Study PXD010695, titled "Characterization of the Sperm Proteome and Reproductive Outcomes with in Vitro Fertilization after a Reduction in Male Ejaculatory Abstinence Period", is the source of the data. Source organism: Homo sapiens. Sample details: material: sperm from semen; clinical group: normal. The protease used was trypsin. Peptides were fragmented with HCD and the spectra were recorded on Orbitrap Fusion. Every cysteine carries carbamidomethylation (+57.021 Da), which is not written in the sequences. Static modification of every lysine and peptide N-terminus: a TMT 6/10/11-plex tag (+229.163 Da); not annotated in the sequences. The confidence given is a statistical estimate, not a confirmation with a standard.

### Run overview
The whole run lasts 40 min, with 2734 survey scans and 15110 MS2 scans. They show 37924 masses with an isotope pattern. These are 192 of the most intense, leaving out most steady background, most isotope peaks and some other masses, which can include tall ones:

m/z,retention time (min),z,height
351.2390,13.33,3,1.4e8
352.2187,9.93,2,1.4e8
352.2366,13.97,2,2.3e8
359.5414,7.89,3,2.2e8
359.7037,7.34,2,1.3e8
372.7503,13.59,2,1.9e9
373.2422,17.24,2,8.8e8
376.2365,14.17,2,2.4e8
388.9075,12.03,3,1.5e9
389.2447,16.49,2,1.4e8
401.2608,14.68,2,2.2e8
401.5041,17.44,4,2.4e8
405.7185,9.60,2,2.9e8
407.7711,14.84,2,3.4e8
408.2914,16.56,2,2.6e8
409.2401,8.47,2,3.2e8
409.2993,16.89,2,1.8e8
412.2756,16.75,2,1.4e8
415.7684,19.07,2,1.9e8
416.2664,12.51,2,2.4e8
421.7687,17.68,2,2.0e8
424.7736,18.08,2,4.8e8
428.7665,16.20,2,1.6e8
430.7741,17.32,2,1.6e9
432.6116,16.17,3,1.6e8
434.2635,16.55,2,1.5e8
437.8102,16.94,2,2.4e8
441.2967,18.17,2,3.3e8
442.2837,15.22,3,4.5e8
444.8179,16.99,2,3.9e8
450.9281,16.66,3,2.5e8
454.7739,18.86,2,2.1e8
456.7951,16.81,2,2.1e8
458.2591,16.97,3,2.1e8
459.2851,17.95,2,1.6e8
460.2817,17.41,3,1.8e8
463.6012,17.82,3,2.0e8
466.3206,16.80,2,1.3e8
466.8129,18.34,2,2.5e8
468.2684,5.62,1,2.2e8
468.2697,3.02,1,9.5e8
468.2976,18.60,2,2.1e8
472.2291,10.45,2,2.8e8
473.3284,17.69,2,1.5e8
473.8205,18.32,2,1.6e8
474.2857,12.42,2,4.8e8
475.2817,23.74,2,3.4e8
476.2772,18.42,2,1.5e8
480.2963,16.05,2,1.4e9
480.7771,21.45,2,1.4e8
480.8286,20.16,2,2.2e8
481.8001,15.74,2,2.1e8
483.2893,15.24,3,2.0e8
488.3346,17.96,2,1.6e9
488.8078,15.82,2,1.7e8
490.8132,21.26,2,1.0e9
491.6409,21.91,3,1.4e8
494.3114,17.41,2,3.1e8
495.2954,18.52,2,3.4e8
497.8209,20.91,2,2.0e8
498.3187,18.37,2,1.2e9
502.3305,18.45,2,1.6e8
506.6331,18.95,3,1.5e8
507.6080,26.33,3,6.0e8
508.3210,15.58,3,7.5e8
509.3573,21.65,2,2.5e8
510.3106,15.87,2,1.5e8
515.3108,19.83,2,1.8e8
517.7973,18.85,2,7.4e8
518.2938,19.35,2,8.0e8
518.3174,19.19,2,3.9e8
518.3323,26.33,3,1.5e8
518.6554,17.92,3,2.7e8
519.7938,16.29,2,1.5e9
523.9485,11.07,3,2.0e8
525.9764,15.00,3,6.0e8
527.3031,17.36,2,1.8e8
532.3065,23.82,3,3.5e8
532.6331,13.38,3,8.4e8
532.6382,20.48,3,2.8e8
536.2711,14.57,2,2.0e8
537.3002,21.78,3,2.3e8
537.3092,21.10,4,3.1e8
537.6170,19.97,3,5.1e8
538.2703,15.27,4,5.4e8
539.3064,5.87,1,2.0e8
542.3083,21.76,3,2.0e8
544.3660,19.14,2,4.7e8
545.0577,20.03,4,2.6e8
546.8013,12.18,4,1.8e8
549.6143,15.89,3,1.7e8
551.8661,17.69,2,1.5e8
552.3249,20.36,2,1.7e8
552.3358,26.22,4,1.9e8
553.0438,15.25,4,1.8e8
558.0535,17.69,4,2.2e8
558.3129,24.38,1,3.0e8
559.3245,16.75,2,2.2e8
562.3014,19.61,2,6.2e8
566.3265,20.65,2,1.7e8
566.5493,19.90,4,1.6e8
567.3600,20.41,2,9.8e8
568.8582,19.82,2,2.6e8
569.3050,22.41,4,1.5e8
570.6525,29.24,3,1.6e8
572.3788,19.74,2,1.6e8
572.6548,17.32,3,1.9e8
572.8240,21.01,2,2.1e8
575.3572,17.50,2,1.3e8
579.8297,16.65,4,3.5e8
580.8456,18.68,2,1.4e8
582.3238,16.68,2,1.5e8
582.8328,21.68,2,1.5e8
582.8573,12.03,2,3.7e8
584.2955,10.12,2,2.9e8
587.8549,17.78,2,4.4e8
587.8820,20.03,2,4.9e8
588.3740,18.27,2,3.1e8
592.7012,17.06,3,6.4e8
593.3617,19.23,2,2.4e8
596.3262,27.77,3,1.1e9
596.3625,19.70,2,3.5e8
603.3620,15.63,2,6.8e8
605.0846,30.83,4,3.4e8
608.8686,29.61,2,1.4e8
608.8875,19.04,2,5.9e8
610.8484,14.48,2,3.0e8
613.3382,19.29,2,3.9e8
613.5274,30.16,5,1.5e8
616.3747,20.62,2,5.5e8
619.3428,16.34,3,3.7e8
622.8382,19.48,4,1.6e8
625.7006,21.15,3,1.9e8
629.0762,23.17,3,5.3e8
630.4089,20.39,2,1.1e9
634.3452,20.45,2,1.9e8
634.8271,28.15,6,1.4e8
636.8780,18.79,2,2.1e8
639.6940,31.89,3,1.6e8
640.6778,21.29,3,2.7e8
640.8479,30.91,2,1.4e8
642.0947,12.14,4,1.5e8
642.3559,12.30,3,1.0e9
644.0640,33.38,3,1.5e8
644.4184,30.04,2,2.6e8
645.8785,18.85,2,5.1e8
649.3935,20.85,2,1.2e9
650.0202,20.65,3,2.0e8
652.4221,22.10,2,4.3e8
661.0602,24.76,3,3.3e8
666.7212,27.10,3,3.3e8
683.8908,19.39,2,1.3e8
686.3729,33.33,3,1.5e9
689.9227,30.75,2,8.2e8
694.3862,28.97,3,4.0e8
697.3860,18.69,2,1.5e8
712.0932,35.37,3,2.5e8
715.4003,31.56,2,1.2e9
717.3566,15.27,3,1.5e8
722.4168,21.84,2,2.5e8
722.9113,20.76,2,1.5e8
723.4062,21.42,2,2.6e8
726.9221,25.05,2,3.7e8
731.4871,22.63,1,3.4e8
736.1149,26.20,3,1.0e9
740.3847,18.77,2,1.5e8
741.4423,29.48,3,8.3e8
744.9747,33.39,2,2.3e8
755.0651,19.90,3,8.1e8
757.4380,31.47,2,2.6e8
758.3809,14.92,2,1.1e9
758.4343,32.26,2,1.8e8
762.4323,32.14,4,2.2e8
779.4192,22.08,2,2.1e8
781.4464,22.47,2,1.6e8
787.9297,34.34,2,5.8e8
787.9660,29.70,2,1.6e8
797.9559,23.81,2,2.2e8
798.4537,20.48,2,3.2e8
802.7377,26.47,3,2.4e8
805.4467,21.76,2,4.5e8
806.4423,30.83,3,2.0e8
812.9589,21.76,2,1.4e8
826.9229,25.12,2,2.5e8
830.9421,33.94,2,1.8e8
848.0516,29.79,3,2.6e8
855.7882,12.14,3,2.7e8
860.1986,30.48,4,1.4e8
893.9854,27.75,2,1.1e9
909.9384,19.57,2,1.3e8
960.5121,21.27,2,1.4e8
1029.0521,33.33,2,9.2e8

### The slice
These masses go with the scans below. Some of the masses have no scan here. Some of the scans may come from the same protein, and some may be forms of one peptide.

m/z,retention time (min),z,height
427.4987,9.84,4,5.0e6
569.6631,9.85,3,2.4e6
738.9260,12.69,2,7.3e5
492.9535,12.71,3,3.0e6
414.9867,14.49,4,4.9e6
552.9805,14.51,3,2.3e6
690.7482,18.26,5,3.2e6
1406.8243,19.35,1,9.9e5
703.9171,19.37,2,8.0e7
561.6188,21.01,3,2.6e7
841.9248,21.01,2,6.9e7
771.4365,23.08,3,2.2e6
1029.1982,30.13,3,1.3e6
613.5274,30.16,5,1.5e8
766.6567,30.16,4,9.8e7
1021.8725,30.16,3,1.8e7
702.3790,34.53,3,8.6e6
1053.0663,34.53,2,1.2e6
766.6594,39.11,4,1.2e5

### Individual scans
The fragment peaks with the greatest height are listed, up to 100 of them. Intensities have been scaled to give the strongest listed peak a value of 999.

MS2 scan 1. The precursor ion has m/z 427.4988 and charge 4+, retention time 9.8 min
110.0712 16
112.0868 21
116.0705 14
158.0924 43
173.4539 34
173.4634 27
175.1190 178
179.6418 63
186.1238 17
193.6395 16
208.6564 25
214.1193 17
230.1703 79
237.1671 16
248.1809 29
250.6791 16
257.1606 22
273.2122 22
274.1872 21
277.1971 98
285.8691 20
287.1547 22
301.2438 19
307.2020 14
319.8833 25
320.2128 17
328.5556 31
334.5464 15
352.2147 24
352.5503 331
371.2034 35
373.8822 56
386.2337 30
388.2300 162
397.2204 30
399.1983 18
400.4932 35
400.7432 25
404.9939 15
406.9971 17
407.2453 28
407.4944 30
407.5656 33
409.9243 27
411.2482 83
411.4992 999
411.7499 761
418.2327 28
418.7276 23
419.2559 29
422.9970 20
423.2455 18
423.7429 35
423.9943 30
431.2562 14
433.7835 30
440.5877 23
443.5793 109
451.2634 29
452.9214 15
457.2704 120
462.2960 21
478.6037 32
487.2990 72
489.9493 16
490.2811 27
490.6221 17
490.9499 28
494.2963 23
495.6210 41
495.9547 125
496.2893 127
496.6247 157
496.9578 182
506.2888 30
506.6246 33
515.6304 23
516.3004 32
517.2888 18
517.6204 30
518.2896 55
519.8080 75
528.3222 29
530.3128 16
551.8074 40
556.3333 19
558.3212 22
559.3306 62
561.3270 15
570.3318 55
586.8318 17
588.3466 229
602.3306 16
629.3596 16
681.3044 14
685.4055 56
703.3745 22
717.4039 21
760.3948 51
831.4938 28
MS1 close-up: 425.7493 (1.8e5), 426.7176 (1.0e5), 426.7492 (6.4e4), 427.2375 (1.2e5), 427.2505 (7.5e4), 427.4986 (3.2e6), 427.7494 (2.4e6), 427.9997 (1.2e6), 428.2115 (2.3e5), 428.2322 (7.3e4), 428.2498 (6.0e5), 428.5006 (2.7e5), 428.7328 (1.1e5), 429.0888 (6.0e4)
Peak assignments: R-NH3 immonium 112.0868, y(1)-NH3 158.0924, y(1) 175.1190, b(1)²⁺ 193.6395, intact tag 230.1703, y(2)-NH3 257.1606, y(2) 274.1872, b(3)-NH3²⁺ 287.1547, y(3)-NH3 371.2034, b(6)³⁺ 373.8822, y(3) 388.2300, b(7)³⁺ 407.5656, p-CH4SO⁴⁺ 411.4992, p-CH4SO⁴⁺ 13C 411.7499, p-H2O⁴⁺ 422.9970, p-NH3⁴⁺ 423.2455, b(8)³⁺ 440.5877, b(9)³⁺ 478.6037, y(4) 487.2990, b(5)-NH3²⁺ 494.2963, internal-KGD 530.3128, b(6)-NH3²⁺ 551.8074, y(8)²⁺ 559.3306, y(5)-H2O 570.3318, y(5) 588.3466, b(7)-NH3²⁺ 602.3306, y(6) 703.3745, b(9)²⁺ 717.4039, y(7) 760.3948
Candidate peptides:
1. RGM(ox)KGDTVNVR [99%]
Protein: Outer dense fiber protein 2 (ODF2, Q5BJF6)

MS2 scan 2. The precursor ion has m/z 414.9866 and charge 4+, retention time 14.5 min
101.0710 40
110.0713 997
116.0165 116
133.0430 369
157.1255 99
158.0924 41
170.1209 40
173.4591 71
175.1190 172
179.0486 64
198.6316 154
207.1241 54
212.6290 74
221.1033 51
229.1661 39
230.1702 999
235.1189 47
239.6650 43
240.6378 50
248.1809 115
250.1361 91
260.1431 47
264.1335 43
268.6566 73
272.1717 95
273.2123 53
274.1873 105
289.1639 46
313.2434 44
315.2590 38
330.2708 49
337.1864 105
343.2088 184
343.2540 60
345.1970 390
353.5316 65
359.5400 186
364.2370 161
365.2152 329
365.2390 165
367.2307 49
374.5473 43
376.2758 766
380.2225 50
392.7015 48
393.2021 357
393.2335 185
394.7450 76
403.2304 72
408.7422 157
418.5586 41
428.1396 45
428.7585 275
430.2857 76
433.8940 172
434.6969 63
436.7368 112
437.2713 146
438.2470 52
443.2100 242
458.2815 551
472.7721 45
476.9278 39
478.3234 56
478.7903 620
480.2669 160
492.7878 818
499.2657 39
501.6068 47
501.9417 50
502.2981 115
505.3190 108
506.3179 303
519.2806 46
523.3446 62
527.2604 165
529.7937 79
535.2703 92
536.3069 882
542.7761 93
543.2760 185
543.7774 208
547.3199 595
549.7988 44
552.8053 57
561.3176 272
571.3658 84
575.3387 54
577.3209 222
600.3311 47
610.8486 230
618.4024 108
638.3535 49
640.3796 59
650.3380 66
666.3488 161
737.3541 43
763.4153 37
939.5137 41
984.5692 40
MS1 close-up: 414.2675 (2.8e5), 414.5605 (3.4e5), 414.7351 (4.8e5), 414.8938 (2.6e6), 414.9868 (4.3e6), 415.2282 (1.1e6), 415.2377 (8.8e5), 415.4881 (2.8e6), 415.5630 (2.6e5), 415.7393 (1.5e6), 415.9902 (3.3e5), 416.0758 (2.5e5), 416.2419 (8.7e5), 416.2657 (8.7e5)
Peak assignments: Q immonium 101.0710, H immonium 110.0713, C(cam) immonium 133.0430, intact tag 230.1702, y(2)-NH3²⁺ 260.1431, y(2)²⁺ 268.6566, y(3)²⁺ 337.1864, b(1) 345.1970, b(4)²⁺ 364.2370, b(7)³⁺ 374.5473, y(1) 376.2758, y(4)-NH3²⁺ 392.7015, b(5)²⁺ 428.7585, a(2) 430.2857, y(8)³⁺ 438.2470, b(2) 458.2815, b(6)²⁺ 492.7878, y(2)-NH3 519.2806, y(6)-NH3²⁺ 535.2703, y(2) 536.3069, b(7)-NH3²⁺ 552.8053, b(7)²⁺ 561.3176, b(3) 571.3658, y(7)²⁺ 600.3311, b(6) 984.5692
Candidate peptides:
1. DLLREQHCK [99%]
Protein: Outer dense fiber protein 2 (ODF2, Q5BJF6)
Likely co-fragmented peptide: YICPHAPR [z=3] - y(1) 175.1190, y(2) 272.1717, y(3) 343.2088, y(4) 480.2669, b(2) 506.3179, y(5) 577.3209, b(3) 666.3488, y(6) 737.3541

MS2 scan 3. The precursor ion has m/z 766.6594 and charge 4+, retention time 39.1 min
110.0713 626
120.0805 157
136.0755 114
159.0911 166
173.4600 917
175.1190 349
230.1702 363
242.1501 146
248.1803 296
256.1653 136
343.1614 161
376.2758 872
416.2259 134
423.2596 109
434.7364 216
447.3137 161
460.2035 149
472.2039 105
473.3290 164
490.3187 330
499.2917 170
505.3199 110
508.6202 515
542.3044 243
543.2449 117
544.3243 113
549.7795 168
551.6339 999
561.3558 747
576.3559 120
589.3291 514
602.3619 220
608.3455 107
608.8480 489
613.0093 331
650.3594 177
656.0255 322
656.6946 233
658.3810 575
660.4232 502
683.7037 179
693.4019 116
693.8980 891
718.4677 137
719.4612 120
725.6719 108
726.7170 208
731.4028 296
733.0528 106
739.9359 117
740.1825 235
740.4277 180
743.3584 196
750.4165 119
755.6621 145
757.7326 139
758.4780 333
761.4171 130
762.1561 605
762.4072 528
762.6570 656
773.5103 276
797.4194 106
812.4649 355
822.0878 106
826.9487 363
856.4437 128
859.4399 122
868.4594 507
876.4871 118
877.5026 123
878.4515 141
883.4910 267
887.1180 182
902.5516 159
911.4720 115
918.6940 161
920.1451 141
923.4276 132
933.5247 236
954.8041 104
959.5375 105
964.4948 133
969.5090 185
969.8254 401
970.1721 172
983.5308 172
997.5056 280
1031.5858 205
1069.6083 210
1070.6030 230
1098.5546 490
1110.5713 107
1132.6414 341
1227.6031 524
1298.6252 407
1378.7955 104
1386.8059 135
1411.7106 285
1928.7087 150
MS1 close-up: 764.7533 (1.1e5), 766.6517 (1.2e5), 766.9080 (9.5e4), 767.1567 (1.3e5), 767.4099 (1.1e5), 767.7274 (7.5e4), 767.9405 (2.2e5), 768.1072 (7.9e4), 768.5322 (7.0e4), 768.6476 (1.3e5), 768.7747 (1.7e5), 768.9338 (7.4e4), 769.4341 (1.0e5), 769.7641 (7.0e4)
Peak assignments: H immonium 110.0713, y(1) 175.1190, intact tag 230.1702, b(3)²⁺ 423.2596, y(7)²⁺ 434.7364, b(9)³⁺ 508.6202, b(5)²⁺ 544.3243, y(9)²⁺ 549.7795, b(10)³⁺ 551.6339, b(11)³⁺ 589.3291, y(5) 602.3619, b(6)²⁺ 608.8480, b(12)³⁺ 613.0093, b(13)³⁺ 656.0255, b(7)²⁺ 658.3810, b(8)²⁺ 693.8980, y(6) 731.4028, p-H2O⁴⁺ 762.1561, p-NH3⁴⁺ 762.4072, p-NH3⁴⁺ 13C 762.6570, b(10)²⁺ 826.9487, b(18)³⁺ 859.4399, y(7) 868.4594, b(11)²⁺ 883.4910, b(13)²⁺ 983.5308, y(8) 997.5056, b(5)-NH3 1070.6030, y(9) 1098.5546, y(10) 1227.6031, y(11) 1298.6252, y(12) 1411.7106
Candidate peptides:
1. KEELEEVAHELAETEHENTVLR [99%]
Protein: Outer dense fiber protein 2 (ODF2, Q5BJF6)

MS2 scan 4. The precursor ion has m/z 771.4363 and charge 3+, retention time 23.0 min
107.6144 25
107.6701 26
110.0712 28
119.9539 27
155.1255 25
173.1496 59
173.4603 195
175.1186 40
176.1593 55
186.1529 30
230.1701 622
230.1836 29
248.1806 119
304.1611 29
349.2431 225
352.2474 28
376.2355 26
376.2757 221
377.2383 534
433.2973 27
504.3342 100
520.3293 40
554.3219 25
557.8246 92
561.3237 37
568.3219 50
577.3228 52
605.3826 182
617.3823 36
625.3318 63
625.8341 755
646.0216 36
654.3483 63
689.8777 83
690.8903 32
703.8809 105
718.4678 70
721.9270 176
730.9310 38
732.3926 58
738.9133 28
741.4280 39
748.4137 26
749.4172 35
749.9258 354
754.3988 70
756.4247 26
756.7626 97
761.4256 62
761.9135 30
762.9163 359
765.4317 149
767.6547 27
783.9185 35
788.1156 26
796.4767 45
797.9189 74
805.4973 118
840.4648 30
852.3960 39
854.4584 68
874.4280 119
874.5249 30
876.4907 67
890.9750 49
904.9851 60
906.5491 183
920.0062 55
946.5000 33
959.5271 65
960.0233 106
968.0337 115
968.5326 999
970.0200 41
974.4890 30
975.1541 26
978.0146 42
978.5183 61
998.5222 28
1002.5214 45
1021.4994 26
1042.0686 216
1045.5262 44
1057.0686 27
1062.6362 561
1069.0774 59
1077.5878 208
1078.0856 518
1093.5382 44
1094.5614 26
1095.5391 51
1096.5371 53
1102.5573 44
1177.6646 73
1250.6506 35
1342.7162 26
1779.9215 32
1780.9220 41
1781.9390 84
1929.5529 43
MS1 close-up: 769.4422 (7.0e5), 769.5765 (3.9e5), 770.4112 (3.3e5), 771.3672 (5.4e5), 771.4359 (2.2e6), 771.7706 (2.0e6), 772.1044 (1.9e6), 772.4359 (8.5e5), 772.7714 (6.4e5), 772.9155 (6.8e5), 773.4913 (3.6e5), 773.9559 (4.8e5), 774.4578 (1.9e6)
Peak assignments: intact tag 230.1701, a(1) 349.2431, y(1) 376.2757, b(1) 377.2383, y(2) 504.3342, b(3) 561.3237, b(6)²⁺ 568.3219, y(3) 605.3826, b(7)²⁺ 625.8341, y(14)³⁺ 646.0216, b(8)²⁺ 654.3483, b(9)²⁺ 703.8809, y(4) 718.4678, b(10)²⁺ 754.3988, p-H2O³⁺ 765.4317, y(11)²⁺ 796.4767, b(11)²⁺ 797.9189, y(5) 805.4973, b(12)²⁺ 854.4584, internal-PSCGKN(deam) 874.4280, y(12)²⁺ 876.4907, b(13)²⁺ 904.9851, y(6) 906.5491, y(13)²⁺ 920.0062, y(14)-H2O²⁺ 959.5271, y(14)-H2O²⁺ 13C 960.0233, y(14)²⁺ 968.5326, y(8) 1062.6362, y(9) 1177.6646, b(7) 1250.6506
Candidate peptides:
1. FPSCGKN(deam)GVTSLTQK [99%]
Protein: Outer dense fiber protein 2 (ODF2, Q5BJF6)

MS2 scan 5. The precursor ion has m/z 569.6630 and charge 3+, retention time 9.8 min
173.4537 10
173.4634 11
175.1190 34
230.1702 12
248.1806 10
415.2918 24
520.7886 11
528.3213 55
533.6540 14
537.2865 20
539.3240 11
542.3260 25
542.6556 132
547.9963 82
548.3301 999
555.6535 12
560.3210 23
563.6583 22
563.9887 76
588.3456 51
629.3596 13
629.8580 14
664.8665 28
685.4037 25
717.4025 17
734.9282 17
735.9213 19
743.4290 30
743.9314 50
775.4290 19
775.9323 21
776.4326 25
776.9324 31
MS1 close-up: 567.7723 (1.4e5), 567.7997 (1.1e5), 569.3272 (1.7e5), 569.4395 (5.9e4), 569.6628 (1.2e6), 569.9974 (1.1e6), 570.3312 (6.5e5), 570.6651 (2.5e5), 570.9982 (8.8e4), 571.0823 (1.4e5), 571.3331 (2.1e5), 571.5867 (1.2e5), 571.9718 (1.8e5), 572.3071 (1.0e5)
The same neutral mass as scan 1, at another charge and at about the same time. Recurring here: that scan's b(9)²⁺, y(1) and y(5).
Peak assignments: y(1) 175.1190, intact tag 230.1702, a(2) 415.2918, p-CH4SO³⁺ 548.3301, b(6)²⁺ 560.3210, p-H2O³⁺ 563.6583, p-NH3³⁺ 563.9887, y(5) 588.3456, b(9)²⁺ 717.4025
Candidate peptides:
1. RGM(ox)KGDTVNVR [90%]
Protein: Outer dense fiber protein 2 (ODF2, Q5BJF6)

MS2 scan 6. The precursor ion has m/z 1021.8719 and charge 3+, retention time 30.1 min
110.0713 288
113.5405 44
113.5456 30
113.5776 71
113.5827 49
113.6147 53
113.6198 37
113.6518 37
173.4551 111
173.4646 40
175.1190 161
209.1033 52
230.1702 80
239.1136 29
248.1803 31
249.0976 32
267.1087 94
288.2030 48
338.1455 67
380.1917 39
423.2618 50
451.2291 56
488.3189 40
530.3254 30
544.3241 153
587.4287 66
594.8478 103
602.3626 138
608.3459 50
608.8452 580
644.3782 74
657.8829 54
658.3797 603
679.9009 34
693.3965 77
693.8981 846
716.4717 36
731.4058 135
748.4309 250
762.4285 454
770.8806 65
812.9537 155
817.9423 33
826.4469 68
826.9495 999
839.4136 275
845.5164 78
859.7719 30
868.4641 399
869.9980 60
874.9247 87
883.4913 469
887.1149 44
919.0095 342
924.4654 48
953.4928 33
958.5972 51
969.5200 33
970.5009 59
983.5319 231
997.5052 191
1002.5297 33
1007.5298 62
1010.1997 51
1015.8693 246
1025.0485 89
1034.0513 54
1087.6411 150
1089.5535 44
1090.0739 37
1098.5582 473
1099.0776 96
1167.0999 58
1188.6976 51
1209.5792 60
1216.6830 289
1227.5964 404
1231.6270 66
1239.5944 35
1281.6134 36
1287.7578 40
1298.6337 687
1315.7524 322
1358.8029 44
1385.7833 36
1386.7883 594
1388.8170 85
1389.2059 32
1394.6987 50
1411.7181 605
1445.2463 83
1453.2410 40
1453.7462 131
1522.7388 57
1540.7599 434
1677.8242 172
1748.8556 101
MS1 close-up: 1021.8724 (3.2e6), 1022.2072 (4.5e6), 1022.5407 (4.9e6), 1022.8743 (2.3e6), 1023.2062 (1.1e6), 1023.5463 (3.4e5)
The same neutral mass as scan 3, at another charge, but 9 min earlier. The peaks in common include that scan's y(5), y(6), y(7), y(8), y(9), y(10), y(11) and y(12).
Peak assignments: H immonium 110.0713, y(1) 175.1190, internal-AH 209.1033, intact tag 230.1702, internal-HE-CO 239.1136, internal-HE-H2O 249.0976, internal-HE 267.1087, y(2) 288.2030, internal-AHE 338.1455, internal-HEL 380.1917, b(3)²⁺ 423.2618, internal-AHEL 451.2291, y(4) 488.3189, b(5)²⁺ 544.3241, b(1) 587.4287, y(5) 602.3626, b(6)²⁺ 608.8452, b(7)²⁺ 658.3797, b(8)²⁺ 693.8981, b(2) 716.4717, y(6) 731.4058, b(9)²⁺ 762.4285, y(13)²⁺ 770.8806, b(10)-H2O²⁺ 817.9423, b(10)²⁺ 826.9495, y(14)²⁺ 839.4136, b(3) 845.5164, y(7) 868.4641, y(15)²⁺ 874.9247, b(11)²⁺ 883.4913, b(12)²⁺ 919.0095, y(16)²⁺ 924.4654, b(4) 958.5972, b(13)²⁺ 983.5319, y(8) 997.5052, p-H2O³⁺ 1015.8693, b(14)-H2O²⁺ 1025.0485, b(14)²⁺ 1034.0513, b(5) 1087.6411, y(9) 1098.5582, b(16)²⁺ 1167.0999, y(10)-H2O 1209.5792, b(6) 1216.6830, y(10) 1227.5964, b(17)²⁺ 1231.6270, y(11)-NH3 1281.6134, a(7) 1287.7578, y(11) 1298.6337, b(7) 1315.7524, a(8) 1358.8029, b(8) 1386.7883, y(12)-NH3 1394.6987, y(12) 1411.7181, b(21)²⁺ 1445.2463, y(13)-H2O 1522.7388, y(13) 1540.7599, y(14) 1677.8242, y(15) 1748.8556
Candidate peptides:
1. KEELEEVAHELAETEHENTVLR [99%]
Protein: Outer dense fiber protein 2 (ODF2, Q5BJF6)

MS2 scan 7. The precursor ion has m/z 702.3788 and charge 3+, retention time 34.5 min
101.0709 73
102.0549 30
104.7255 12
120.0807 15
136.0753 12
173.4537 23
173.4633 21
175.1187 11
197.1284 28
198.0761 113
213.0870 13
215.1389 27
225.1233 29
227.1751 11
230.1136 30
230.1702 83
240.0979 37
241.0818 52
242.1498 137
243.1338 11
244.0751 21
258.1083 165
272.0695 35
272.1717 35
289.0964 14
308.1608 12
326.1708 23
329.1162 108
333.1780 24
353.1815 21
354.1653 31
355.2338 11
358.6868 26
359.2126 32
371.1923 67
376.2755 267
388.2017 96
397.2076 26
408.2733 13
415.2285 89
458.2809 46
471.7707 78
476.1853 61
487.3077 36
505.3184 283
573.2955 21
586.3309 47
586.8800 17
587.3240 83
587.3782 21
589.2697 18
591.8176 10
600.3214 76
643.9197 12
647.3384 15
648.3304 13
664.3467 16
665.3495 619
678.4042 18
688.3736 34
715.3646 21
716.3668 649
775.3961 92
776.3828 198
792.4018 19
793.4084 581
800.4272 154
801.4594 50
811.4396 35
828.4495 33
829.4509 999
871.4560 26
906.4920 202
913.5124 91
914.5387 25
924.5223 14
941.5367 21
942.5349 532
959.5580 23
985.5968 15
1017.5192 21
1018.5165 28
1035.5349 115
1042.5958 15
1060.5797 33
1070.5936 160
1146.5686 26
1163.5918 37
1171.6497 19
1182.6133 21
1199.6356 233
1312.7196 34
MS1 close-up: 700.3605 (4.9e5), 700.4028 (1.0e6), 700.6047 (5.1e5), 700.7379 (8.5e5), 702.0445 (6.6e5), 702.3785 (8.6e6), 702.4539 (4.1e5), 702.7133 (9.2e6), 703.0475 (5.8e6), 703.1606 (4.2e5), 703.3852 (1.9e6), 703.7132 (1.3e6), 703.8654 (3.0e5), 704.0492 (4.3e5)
Peak assignments: Q immonium 101.0709, E immonium 102.0549, internal-EL-CO 215.1389, internal-EL-H2O 225.1233, internal-LL 227.1751, internal-QE-CO 230.1136, intact tag 230.1702, internal-QE-H2O 240.0979, internal-LQ 242.1498, internal-EL 243.1338, internal-QE 258.1083, internal-QC 289.0964, y(3)²⁺ 333.1780, internal-LQE-H2O 353.1815, internal-LLQ 355.2338, b(1) 359.2126, internal-LQE 371.1923, y(1) 376.2755, y(4)-H2O²⁺ 388.2017, y(4)²⁺ 397.2076, b(2) 458.2809, y(2)-H2O 487.3077, y(2) 505.3184, y(7)-H2O²⁺ 573.2955, b(3) 587.3240, y(3)-H2O 647.3384, y(3) 665.3495, a(4) 688.3736, b(4) 716.3668, y(4)-H2O 775.3961, y(4)-NH3 776.3828, y(4) 793.4084, a(5) 801.4594, b(5)-H2O 811.4396, b(5) 829.4509, y(5) 906.4920, a(6) 914.5387, b(6)-H2O 924.5223, b(6) 942.5349, y(6)-H2O 1017.5192, y(6)-NH3 1018.5165, y(6) 1035.5349, a(7) 1042.5958, b(7) 1070.5936, y(7)-NH3 1146.5686, y(7) 1163.5918, b(8)-NH3 1182.6133, b(8) 1199.6356, b(9) 1312.7196
Candidate peptides:
1. EVEELLQEIQCEK [99%]
Protein: Outer dense fiber protein 2 (ODF2, Q5BJF6)

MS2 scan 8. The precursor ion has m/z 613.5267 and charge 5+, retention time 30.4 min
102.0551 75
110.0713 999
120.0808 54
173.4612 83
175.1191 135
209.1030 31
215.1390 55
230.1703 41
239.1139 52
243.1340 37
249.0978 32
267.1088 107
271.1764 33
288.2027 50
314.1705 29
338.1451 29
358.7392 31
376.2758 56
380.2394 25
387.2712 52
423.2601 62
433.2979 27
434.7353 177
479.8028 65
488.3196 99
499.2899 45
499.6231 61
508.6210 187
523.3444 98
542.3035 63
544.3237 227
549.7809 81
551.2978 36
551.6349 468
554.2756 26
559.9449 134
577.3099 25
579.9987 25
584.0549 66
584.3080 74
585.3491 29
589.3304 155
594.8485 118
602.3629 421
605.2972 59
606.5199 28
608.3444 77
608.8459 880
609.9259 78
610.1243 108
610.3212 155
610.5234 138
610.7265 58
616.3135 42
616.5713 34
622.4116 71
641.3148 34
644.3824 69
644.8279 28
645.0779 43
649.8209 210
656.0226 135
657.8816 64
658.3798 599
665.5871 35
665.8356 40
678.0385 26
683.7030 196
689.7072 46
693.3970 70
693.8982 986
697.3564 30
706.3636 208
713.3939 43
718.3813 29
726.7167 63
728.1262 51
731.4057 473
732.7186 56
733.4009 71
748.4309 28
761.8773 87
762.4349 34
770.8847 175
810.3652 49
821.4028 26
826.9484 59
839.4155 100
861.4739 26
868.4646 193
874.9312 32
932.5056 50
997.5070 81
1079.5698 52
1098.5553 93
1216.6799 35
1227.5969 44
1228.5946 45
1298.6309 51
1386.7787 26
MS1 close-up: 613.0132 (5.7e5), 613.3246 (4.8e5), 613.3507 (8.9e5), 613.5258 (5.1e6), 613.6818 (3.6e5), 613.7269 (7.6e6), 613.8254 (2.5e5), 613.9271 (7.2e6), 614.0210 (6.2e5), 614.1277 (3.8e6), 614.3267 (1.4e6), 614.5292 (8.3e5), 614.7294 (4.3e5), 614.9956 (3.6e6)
The same neutral mass as scan 6, at another charge and at about the same time. Shared peaks include that scan's y(7), y(8), y(9), y(10), y(11), y(13)²⁺, y(14)²⁺ and y(15)²⁺.
Peak assignments: E immonium 102.0551, H immonium 110.0713, y(1) 175.1191, internal-AH 209.1030, internal-EL-CO 215.1390, intact tag 230.1703, internal-HE-CO 239.1139, internal-EL 243.1340, internal-HE-H2O 249.0978, internal-HE 267.1088, y(2)-NH3 271.1764, y(2) 288.2027, internal-ELA 314.1705, internal-AHE 338.1451, b(2)²⁺ 358.7392, y(3) 387.2712, b(3)²⁺ 423.2601, y(7)²⁺ 434.7353, b(4)²⁺ 479.8028, y(4) 488.3196, b(9)³⁺ 508.6210, b(5)²⁺ 544.3237, y(9)²⁺ 549.7809, b(10)³⁺ 551.6349, y(14)³⁺ 559.9449, b(11)³⁺ 589.3304, y(5) 602.3629, y(10)-H2O²⁺ 605.2972, b(6)²⁺ 608.8459, p-H2O⁵⁺ 609.9259, p-NH3⁵⁺ 610.1243, p-NH3⁵⁺ 13C 610.3212, p-NH3⁵⁺ 13C2 610.5234, p-NH3⁵⁺ 13C3 610.7265, y(11)²⁺ 649.8209, b(13)³⁺ 656.0226, b(7)²⁺ 658.3798, b(14)³⁺ 689.7072, b(8)²⁺ 693.8982, y(12)-H2O²⁺ 697.3564, y(12)²⁺ 706.3636, y(6)-H2O 713.3939, y(6) 731.4057, b(15)³⁺ 732.7186, y(13)-H2O²⁺ 761.8773, b(9)²⁺ 762.4349, y(13)²⁺ 770.8847, b(10)²⁺ 826.9484, y(14)²⁺ 839.4155, y(7) 868.4646, y(15)²⁺ 874.9312, y(8) 997.5070, y(9) 1098.5553, b(6) 1216.6799, y(10) 1227.5969, y(10) 13C 1228.5946, y(11) 1298.6309, b(8) 1386.7787
Candidate peptides:
1. KEELEEVAHELAETEHENTVLR [99%]
Protein: Outer dense fiber protein 2 (ODF2, Q5BJF6)

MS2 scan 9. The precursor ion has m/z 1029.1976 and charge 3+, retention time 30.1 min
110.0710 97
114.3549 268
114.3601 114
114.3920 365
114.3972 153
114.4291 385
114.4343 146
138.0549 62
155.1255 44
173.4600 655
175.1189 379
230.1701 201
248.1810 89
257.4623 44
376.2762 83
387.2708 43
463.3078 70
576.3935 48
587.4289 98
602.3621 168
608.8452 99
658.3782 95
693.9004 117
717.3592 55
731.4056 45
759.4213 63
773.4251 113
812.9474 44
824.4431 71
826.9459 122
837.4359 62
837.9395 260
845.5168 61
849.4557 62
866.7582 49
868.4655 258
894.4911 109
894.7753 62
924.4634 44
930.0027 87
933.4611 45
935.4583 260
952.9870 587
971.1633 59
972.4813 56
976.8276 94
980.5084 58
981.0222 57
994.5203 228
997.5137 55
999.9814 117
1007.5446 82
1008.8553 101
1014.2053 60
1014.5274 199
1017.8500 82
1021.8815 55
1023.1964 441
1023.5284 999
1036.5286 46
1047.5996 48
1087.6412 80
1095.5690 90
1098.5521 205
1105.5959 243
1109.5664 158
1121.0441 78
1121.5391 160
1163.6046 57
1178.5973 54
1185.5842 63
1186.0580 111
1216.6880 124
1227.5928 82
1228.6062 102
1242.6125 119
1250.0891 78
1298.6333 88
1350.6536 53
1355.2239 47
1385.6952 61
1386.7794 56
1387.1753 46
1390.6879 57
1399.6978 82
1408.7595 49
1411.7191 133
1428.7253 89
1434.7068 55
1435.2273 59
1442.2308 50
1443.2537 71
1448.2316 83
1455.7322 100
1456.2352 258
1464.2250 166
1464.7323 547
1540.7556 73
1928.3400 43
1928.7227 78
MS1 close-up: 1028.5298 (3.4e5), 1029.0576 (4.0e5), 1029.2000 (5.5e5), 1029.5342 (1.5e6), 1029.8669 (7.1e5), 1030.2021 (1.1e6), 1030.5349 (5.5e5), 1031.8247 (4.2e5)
Peak assignments: none made
Candidate peptides: not identified

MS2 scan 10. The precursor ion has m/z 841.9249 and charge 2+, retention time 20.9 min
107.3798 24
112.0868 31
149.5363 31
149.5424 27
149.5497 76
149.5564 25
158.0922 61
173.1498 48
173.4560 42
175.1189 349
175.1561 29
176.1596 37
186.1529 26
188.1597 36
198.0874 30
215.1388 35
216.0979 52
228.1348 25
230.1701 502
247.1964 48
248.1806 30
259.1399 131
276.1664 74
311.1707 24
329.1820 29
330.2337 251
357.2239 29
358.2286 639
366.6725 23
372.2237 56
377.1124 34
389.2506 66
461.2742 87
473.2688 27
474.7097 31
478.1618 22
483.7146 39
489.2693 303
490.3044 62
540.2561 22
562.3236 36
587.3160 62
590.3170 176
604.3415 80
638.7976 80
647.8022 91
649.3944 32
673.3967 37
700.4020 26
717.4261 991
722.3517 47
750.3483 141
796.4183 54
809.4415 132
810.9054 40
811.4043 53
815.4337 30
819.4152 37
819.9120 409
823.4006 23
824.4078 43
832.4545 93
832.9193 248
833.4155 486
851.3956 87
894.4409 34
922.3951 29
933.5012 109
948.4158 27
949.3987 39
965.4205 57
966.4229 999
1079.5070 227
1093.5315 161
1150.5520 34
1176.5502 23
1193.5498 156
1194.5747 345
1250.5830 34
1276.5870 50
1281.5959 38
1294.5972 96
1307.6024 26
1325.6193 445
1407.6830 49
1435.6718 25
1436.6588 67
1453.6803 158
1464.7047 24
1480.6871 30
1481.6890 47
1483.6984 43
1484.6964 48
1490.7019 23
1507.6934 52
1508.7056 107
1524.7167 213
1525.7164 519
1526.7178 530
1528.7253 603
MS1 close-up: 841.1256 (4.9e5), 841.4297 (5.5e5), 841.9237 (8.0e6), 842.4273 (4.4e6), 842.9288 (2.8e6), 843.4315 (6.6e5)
Peak assignments: R-NH3 immonium 112.0868, y(1)-NH3 158.0922, y(1) 175.1189, internal-NT-H2O 198.0874, internal-TL 215.1388, internal-NT 216.0979, internal-IN 228.1348, intact tag 230.1701, y(2)-NH3 259.1399, y(2) 276.1664, internal-INT-H2O 311.1707, internal-INT 329.1820, a(1) 330.2337, b(1) 358.2286, y(3)-NH3 372.2237, internal-CTD 377.1124, y(3) 389.2506, a(2) 461.2742, y(4)-NH3 473.2688, internal-TCTD 478.1618, b(2) 489.2693, a(3) 562.3236, y(5)-NH3 587.3160, b(3) 590.3170, y(5) 604.3415, y(6)-NH3 700.4020, y(6) 717.4261, a(4) 722.3517, b(4) 750.3483, y(7)-NH3 815.4337, a(5) 823.4006, y(7) 832.4545, p-H2O²⁺ 832.9193, p-NH3²⁺ 833.4155, b(5) 851.3956, y(8) 933.5012, b(6)-H2O 948.4158, b(6)-NH3 949.3987, b(6) 966.4229, b(7) 1079.5070, y(9) 1093.5315, b(8) 1193.5498, y(10) 1194.5747, b(9)-H2O 1276.5870, b(9) 1294.5972, y(11)-H2O 1307.6024, y(11) 1325.6193, b(10) 1407.6830
Candidate peptides:
1. QMTCTDINTLTR [99%]
Protein: Outer dense fiber protein 2 (ODF2, Q5BJF6)

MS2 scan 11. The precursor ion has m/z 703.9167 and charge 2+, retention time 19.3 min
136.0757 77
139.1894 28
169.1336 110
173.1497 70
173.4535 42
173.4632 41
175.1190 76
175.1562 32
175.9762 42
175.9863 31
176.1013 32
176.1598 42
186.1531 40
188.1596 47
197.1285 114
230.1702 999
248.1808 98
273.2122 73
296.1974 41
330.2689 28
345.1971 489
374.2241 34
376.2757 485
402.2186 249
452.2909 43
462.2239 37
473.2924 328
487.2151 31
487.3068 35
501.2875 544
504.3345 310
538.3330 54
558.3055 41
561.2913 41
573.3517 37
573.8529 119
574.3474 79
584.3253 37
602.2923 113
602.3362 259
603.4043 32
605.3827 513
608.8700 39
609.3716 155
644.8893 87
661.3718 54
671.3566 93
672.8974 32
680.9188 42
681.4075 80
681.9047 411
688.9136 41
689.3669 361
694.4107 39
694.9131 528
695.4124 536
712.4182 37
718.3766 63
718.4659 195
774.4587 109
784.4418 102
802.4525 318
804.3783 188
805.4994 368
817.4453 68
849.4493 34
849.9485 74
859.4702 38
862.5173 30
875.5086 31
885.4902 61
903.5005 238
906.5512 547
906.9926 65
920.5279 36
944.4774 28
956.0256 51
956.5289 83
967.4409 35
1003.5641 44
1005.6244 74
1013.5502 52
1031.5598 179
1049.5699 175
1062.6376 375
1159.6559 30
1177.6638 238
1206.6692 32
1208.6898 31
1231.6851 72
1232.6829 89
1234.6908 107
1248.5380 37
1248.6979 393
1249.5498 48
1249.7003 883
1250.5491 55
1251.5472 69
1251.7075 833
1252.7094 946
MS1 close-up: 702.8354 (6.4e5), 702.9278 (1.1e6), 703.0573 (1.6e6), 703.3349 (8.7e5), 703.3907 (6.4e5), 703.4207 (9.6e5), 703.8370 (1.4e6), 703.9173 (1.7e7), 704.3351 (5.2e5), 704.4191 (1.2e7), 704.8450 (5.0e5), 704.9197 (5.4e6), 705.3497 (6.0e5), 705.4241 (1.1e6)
Against scan 4, the neutral mass is about 905.47 Da lighter. The peaks in common include that scan's y(1), y(2), y(3), y(4), y(5), y(6) and y(8).
Peak assignments: intact tag 230.1702, b(1) 345.1971, a(2) 374.2241, y(1) 376.2757, b(2) 402.2186, a(3) 473.2924, y(2)-NH3 487.3068, b(3) 501.2875, y(2) 504.3345, b(4)-H2O 584.3253, b(4) 602.3362, y(3) 605.3827, a(5) 661.3718, b(5)-H2O 671.3566, b(5) 689.3669, p-H2O²⁺ 694.9131, p-H2O²⁺ 13C 695.4124, y(4) 718.4659, a(6) 774.4587, b(6)-H2O 784.4418, b(6) 802.4525, y(5) 805.4994, a(7) 875.5086, b(7)-H2O 885.4902, b(7) 903.5005, y(6) 906.5512, a(8) 1003.5641, y(7) 1005.6244, b(8)-H2O 1013.5502, b(8) 1031.5598, y(8) 1062.6376
Candidate peptides:
1. N(deam)GVTSLTQK [99%]
Protein: Outer dense fiber protein 2 (ODF2, Q5BJF6)

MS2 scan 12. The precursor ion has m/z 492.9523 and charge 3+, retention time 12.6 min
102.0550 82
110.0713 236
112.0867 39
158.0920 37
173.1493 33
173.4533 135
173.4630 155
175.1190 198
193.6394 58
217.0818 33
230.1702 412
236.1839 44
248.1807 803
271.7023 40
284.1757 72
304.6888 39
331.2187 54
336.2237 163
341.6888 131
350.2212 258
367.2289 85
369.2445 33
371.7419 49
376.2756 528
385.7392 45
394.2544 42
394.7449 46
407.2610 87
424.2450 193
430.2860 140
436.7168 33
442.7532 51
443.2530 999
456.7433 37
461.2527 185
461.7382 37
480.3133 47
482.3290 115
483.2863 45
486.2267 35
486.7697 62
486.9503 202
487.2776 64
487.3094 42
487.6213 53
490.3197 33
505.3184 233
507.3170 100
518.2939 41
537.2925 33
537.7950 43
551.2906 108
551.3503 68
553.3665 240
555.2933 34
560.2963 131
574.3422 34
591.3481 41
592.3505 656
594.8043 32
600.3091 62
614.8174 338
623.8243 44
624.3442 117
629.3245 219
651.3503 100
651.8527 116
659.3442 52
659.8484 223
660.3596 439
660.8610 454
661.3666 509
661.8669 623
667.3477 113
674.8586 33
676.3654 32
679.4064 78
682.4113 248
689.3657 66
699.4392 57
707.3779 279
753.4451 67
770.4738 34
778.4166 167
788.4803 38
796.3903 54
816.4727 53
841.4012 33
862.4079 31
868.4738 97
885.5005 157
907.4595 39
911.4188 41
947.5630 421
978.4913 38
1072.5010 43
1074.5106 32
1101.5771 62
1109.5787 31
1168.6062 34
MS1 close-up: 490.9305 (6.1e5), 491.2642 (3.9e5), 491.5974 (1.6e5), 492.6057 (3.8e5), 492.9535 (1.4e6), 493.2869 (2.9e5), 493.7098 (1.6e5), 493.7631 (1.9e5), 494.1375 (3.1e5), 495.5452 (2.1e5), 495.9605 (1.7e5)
Peak assignments: E immonium 102.0550, R-NH3 immonium 112.0867, b(1)²⁺ 193.6394, intact tag 230.1702, b(4)²⁺ 350.2212, y(1) 376.2756, b(5)²⁺ 385.7392, b(6)²⁺ 443.2530, b(2)-NH3 482.3290, b(7)²⁺ 486.7697, p-H2O³⁺ 486.9503, p-NH3³⁺ 487.2776, y(2)-H2O 487.3094, y(2) 505.3184, y(8)-H2O²⁺ 537.2925, y(8)-H2O²⁺ 13C 537.7950, b(8)²⁺ 551.2906, b(3)-NH3 553.3665, y(3)-H2O 574.3422, y(3) 592.3505, b(4)-NH3 682.4113, y(4)-H2O 689.3657, b(4) 699.4392, y(4) 707.3779, b(5)-NH3 753.4451, b(5) 770.4738, y(5) 778.4166, b(6)-NH3 868.4738, b(6) 885.5005, y(6) 907.4595, y(7) 978.4913, b(8) 1101.5771
Candidate peptides:
1. RLAEADSEK [99%]
Protein: Outer dense fiber protein 2 (ODF2, Q5BJF6)

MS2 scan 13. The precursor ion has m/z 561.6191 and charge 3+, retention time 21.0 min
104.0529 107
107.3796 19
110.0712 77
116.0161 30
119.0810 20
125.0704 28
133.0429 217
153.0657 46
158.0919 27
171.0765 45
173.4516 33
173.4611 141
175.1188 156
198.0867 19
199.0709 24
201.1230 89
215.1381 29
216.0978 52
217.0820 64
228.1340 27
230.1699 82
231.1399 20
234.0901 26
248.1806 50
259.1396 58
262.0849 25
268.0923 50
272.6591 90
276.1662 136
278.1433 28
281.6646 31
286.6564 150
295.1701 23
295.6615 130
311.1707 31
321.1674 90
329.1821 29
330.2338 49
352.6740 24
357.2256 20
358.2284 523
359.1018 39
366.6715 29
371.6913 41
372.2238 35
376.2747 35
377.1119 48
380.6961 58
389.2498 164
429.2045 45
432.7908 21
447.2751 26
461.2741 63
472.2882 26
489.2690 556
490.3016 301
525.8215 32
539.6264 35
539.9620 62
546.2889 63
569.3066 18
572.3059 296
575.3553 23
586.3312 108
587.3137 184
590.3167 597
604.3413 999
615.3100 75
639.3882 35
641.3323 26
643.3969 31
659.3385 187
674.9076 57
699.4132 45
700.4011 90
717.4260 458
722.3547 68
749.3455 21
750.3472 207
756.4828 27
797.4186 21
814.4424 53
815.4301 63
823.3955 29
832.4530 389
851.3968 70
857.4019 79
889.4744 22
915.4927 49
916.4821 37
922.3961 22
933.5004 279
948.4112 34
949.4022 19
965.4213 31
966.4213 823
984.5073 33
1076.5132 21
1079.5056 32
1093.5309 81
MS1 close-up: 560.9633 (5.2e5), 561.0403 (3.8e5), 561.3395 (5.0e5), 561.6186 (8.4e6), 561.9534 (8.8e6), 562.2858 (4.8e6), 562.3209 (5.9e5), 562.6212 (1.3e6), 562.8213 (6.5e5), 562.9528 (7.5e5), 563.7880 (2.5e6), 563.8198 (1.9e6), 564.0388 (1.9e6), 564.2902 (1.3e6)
Same neutral mass as scan 10, in a different charge state and at about the same time. The peaks in common include that scan's y(1), y(2), y(3), y(5), y(6), y(7), y(8) and y(9).
Peak assignments: M immonium 104.0529, C(cam) immonium 133.0429, y(1)-NH3 158.0919, y(1) 175.1188, internal-NT-H2O 198.0867, internal-TD-H2O 199.0709, internal-TL 215.1381, internal-NT 216.0978, internal-TD 217.0820, internal-IN 228.1340, intact tag 230.1699, internal-TC-CO 234.0901, y(2)-NH3 259.1396, internal-TC 262.0849, y(2) 276.1662, internal-INT-H2O 311.1707, internal-INT 329.1821, a(1) 330.2338, b(1) 358.2284, internal-CTD-H2O 359.1018, y(3)-NH3 372.2238, internal-CTD 377.1119, y(3) 389.2498, a(2) 461.2741, y(4)-H2O 472.2882, b(2) 489.2690, y(4) 490.3016, b(3)-H2O 572.3059, y(5)-H2O 586.3312, y(5)-NH3 587.3137, b(3) 590.3167, y(5) 604.3413, y(6)-H2O 699.4132, y(6)-NH3 700.4011, y(6) 717.4260, a(4) 722.3547, b(4) 750.3472, y(7)-H2O 814.4424, y(7)-NH3 815.4301, a(5) 823.3955, y(7) 832.4530, b(5) 851.3968, y(8)-H2O 915.4927, y(8) 933.5004, b(6)-H2O 948.4112, b(6)-NH3 949.4022, b(6) 966.4213, y(9)-NH3 1076.5132, b(7) 1079.5056, y(9) 1093.5309
Candidate peptides:
1. QMTCTDINTLTR [99%]
Protein: Outer dense fiber protein 2 (ODF2, Q5BJF6)

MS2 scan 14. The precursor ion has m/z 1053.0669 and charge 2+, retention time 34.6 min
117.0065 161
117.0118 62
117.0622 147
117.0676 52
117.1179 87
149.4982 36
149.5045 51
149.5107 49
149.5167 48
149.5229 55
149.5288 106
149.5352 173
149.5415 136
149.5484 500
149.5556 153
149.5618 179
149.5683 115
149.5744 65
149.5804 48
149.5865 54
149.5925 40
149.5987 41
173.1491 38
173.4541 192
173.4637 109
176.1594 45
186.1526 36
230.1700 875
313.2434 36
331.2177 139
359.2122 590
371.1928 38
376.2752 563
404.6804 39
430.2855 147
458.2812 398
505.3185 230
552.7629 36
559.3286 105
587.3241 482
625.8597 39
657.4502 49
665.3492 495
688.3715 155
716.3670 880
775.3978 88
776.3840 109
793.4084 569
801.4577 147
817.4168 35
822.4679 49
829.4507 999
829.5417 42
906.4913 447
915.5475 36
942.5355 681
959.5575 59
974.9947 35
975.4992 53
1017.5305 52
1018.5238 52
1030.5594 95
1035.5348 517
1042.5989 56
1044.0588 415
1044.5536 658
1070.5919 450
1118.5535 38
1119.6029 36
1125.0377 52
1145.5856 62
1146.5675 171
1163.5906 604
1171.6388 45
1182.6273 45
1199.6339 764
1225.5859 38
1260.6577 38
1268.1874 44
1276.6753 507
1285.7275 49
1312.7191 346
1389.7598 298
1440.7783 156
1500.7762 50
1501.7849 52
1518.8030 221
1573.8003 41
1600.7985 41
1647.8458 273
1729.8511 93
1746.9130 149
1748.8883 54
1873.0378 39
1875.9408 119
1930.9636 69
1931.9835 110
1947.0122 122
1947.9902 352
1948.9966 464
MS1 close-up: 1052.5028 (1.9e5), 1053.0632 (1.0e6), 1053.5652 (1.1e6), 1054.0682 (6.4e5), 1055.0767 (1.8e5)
Same neutral mass as scan 7, at another charge and at about the same time. The peaks in common include that scan's b(9), y(1), y(2), y(3), y(4), y(5), y(6) and y(7).
Peak assignments: intact tag 230.1700, a(1) 331.2177, b(1) 359.2122, internal-LQE 371.1928, y(1) 376.2752, a(2) 430.2855, b(2) 458.2812, y(2) 505.3185, a(3) 559.3286, b(3) 587.3241, y(3) 665.3492, a(4) 688.3715, b(4) 716.3670, y(4)-H2O 775.3978, y(4)-NH3 776.3840, y(4) 793.4084, a(5) 801.4577, b(5) 829.4507, y(5) 906.4913, b(6) 942.5355, y(6)-H2O 1017.5305, y(6) 1035.5348, a(7) 1042.5989, p-H2O²⁺ 1044.0588, p-NH3²⁺ 1044.5536, b(7) 1070.5919, y(7)-H2O 1145.5856, y(7)-NH3 1146.5675, y(7) 1163.5906, a(8) 1171.6388, b(8) 1199.6339, y(8) 1276.6753, b(9) 1312.7191, y(9) 1389.7598, b(10) 1440.7783, y(10)-NH3 1501.7849, y(10) 1518.8030, b(11) 1600.7985, y(11) 1647.8458, b(12) 1729.8511, y(12) 1746.9130
Candidate peptides:
1. EVEELLQEIQCEK [99%]
Protein: Outer dense fiber protein 2 (ODF2, Q5BJF6)

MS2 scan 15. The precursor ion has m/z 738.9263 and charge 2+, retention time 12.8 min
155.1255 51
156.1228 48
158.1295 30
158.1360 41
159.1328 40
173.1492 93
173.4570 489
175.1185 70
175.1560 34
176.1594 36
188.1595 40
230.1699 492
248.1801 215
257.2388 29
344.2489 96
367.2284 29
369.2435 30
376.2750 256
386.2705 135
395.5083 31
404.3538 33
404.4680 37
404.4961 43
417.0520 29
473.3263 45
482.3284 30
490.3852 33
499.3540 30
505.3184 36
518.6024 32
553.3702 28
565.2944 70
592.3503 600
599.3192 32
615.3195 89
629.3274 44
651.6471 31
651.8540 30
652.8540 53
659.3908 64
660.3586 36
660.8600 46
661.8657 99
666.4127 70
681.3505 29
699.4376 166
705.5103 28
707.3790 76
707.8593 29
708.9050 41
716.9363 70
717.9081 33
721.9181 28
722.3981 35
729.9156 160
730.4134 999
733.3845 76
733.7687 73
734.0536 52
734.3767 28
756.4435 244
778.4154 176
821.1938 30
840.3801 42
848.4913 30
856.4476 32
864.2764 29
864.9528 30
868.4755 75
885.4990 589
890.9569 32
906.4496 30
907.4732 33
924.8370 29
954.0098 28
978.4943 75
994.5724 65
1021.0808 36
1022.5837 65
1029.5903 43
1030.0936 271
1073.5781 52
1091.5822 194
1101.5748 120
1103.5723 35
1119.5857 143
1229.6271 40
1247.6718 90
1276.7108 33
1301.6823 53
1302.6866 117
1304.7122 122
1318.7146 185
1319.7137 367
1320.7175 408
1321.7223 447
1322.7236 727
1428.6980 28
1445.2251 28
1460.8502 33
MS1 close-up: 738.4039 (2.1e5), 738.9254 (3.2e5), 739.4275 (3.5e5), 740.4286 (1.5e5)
The same neutral mass as scan 12, in a different charge state and at about the same time. The peaks in common include scan 12's b(6), b(8), y(1), y(2), y(3), y(4), y(5) and y(7).
Peak assignments: intact tag 230.1699, y(1) 376.2750, b(1) 386.2705, b(2)-NH3 482.3284, b(2) 499.3540, y(2) 505.3184, b(3)-NH3 553.3702, y(3) 592.3503, b(4) 699.4376, y(4) 707.3790, p-H2O²⁺ 729.9156, p-NH3²⁺ 730.4134, y(5) 778.4154, b(6)-NH3 868.4755, b(6) 885.4990, y(7) 978.4943, y(8)-H2O 1073.5781, y(8) 1091.5822, b(8) 1101.5748
Candidate peptides:
1. RLAEADSEK [99%]
Protein: Outer dense fiber protein 2 (ODF2, Q5BJF6)

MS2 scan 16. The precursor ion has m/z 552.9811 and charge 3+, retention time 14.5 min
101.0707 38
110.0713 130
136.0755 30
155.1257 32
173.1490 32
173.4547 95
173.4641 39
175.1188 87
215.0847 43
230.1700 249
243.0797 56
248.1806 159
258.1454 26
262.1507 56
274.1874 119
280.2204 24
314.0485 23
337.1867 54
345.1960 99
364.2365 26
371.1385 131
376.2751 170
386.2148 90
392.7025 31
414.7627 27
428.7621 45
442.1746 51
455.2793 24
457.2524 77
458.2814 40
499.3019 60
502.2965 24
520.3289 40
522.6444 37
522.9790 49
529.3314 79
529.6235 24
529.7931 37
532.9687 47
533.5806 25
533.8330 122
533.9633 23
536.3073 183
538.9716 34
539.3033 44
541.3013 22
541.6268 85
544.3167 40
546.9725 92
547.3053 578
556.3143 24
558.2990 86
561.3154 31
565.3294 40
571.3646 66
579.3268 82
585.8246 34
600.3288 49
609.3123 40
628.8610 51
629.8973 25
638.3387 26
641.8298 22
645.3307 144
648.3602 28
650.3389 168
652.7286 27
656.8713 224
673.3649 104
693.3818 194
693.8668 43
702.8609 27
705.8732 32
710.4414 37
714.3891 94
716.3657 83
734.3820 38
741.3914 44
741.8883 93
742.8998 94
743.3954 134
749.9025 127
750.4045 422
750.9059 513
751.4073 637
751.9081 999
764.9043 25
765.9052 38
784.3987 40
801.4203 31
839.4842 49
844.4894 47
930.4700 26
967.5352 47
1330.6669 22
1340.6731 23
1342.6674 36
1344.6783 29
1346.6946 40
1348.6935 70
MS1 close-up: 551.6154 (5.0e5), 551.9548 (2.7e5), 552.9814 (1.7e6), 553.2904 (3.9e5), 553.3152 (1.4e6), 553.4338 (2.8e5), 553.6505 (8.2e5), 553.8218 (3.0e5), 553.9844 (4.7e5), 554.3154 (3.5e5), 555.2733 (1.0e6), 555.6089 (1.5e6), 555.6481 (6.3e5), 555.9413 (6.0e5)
The same neutral mass as scan 2, at another charge and at about the same time. Recurring here: that scan's b(3), b(4)²⁺, b(5)²⁺, b(7)²⁺, y(1), y(2), y(3)²⁺ and y(7)²⁺.
Peak assignments: Q immonium 101.0707, H immonium 110.0713, intact tag 230.1700, y(3)²⁺ 337.1867, b(1) 345.1960, b(4)²⁺ 364.2365, y(1) 376.2751, y(4)-NH3²⁺ 392.7025, b(5)²⁺ 428.7621, b(2) 458.2814, y(2) 536.3073, p-H2O³⁺ 546.9725, p-NH3³⁺ 547.3053, b(7)²⁺ 561.3154, b(3) 571.3646, y(7)²⁺ 600.3288, y(8)-NH3²⁺ 648.3602, y(8)²⁺ 656.8713, y(3) 673.3649, b(4)-NH3 710.4414, y(4)-NH3 784.3987, y(4) 801.4203, b(5)-NH3 839.4842, y(5) 930.4700, b(6)-NH3 967.5352
Candidate peptides:
1. DLLREQHCK [99%]
Protein: Outer dense fiber protein 2 (ODF2, Q5BJF6)

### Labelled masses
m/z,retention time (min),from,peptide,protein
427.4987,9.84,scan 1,RGM(ox)KGDTVNVR,ODF2
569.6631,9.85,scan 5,RGM(ox)KGDTVNVR,ODF2
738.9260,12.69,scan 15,RLAEADSEK,ODF2
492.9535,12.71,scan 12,RLAEADSEK,ODF2
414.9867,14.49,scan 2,DLLREQHCK,ODF2
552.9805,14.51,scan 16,DLLREQHCK,ODF2
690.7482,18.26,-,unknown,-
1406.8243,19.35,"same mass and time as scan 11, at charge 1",N(deam)GVTSLTQK,ODF2
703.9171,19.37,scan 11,N(deam)GVTSLTQK,ODF2
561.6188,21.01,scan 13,QMTCTDINTLTR,ODF2
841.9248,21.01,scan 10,QMTCTDINTLTR,ODF2
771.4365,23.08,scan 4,FPSCGKN(deam)GVTSLTQK,ODF2
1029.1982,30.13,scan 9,unknown,-
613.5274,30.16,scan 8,KEELEEVAHELAETEHENTVLR,ODF2
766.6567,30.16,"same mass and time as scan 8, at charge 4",KEELEEVAHELAETEHENTVLR,ODF2
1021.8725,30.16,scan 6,KEELEEVAHELAETEHENTVLR,ODF2
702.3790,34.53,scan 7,EVEELLQEIQCEK,ODF2
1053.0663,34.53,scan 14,EVEELLQEIQCEK,ODF2
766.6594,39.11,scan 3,KEELEEVAHELAETEHENTVLR,ODF2

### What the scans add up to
- Scans 1, 2, 3, 4, 5, 6, 7, 8, 10, 11, 12, 13, 14, 15 and 16: 8 peptides of Outer dense fiber protein 2 (ODF2, Q5BJF6). These scans cover residues 12-26, 46-56, 159-180, 240-251, 272-280, 296-304 and 317-329 of its 829 residues.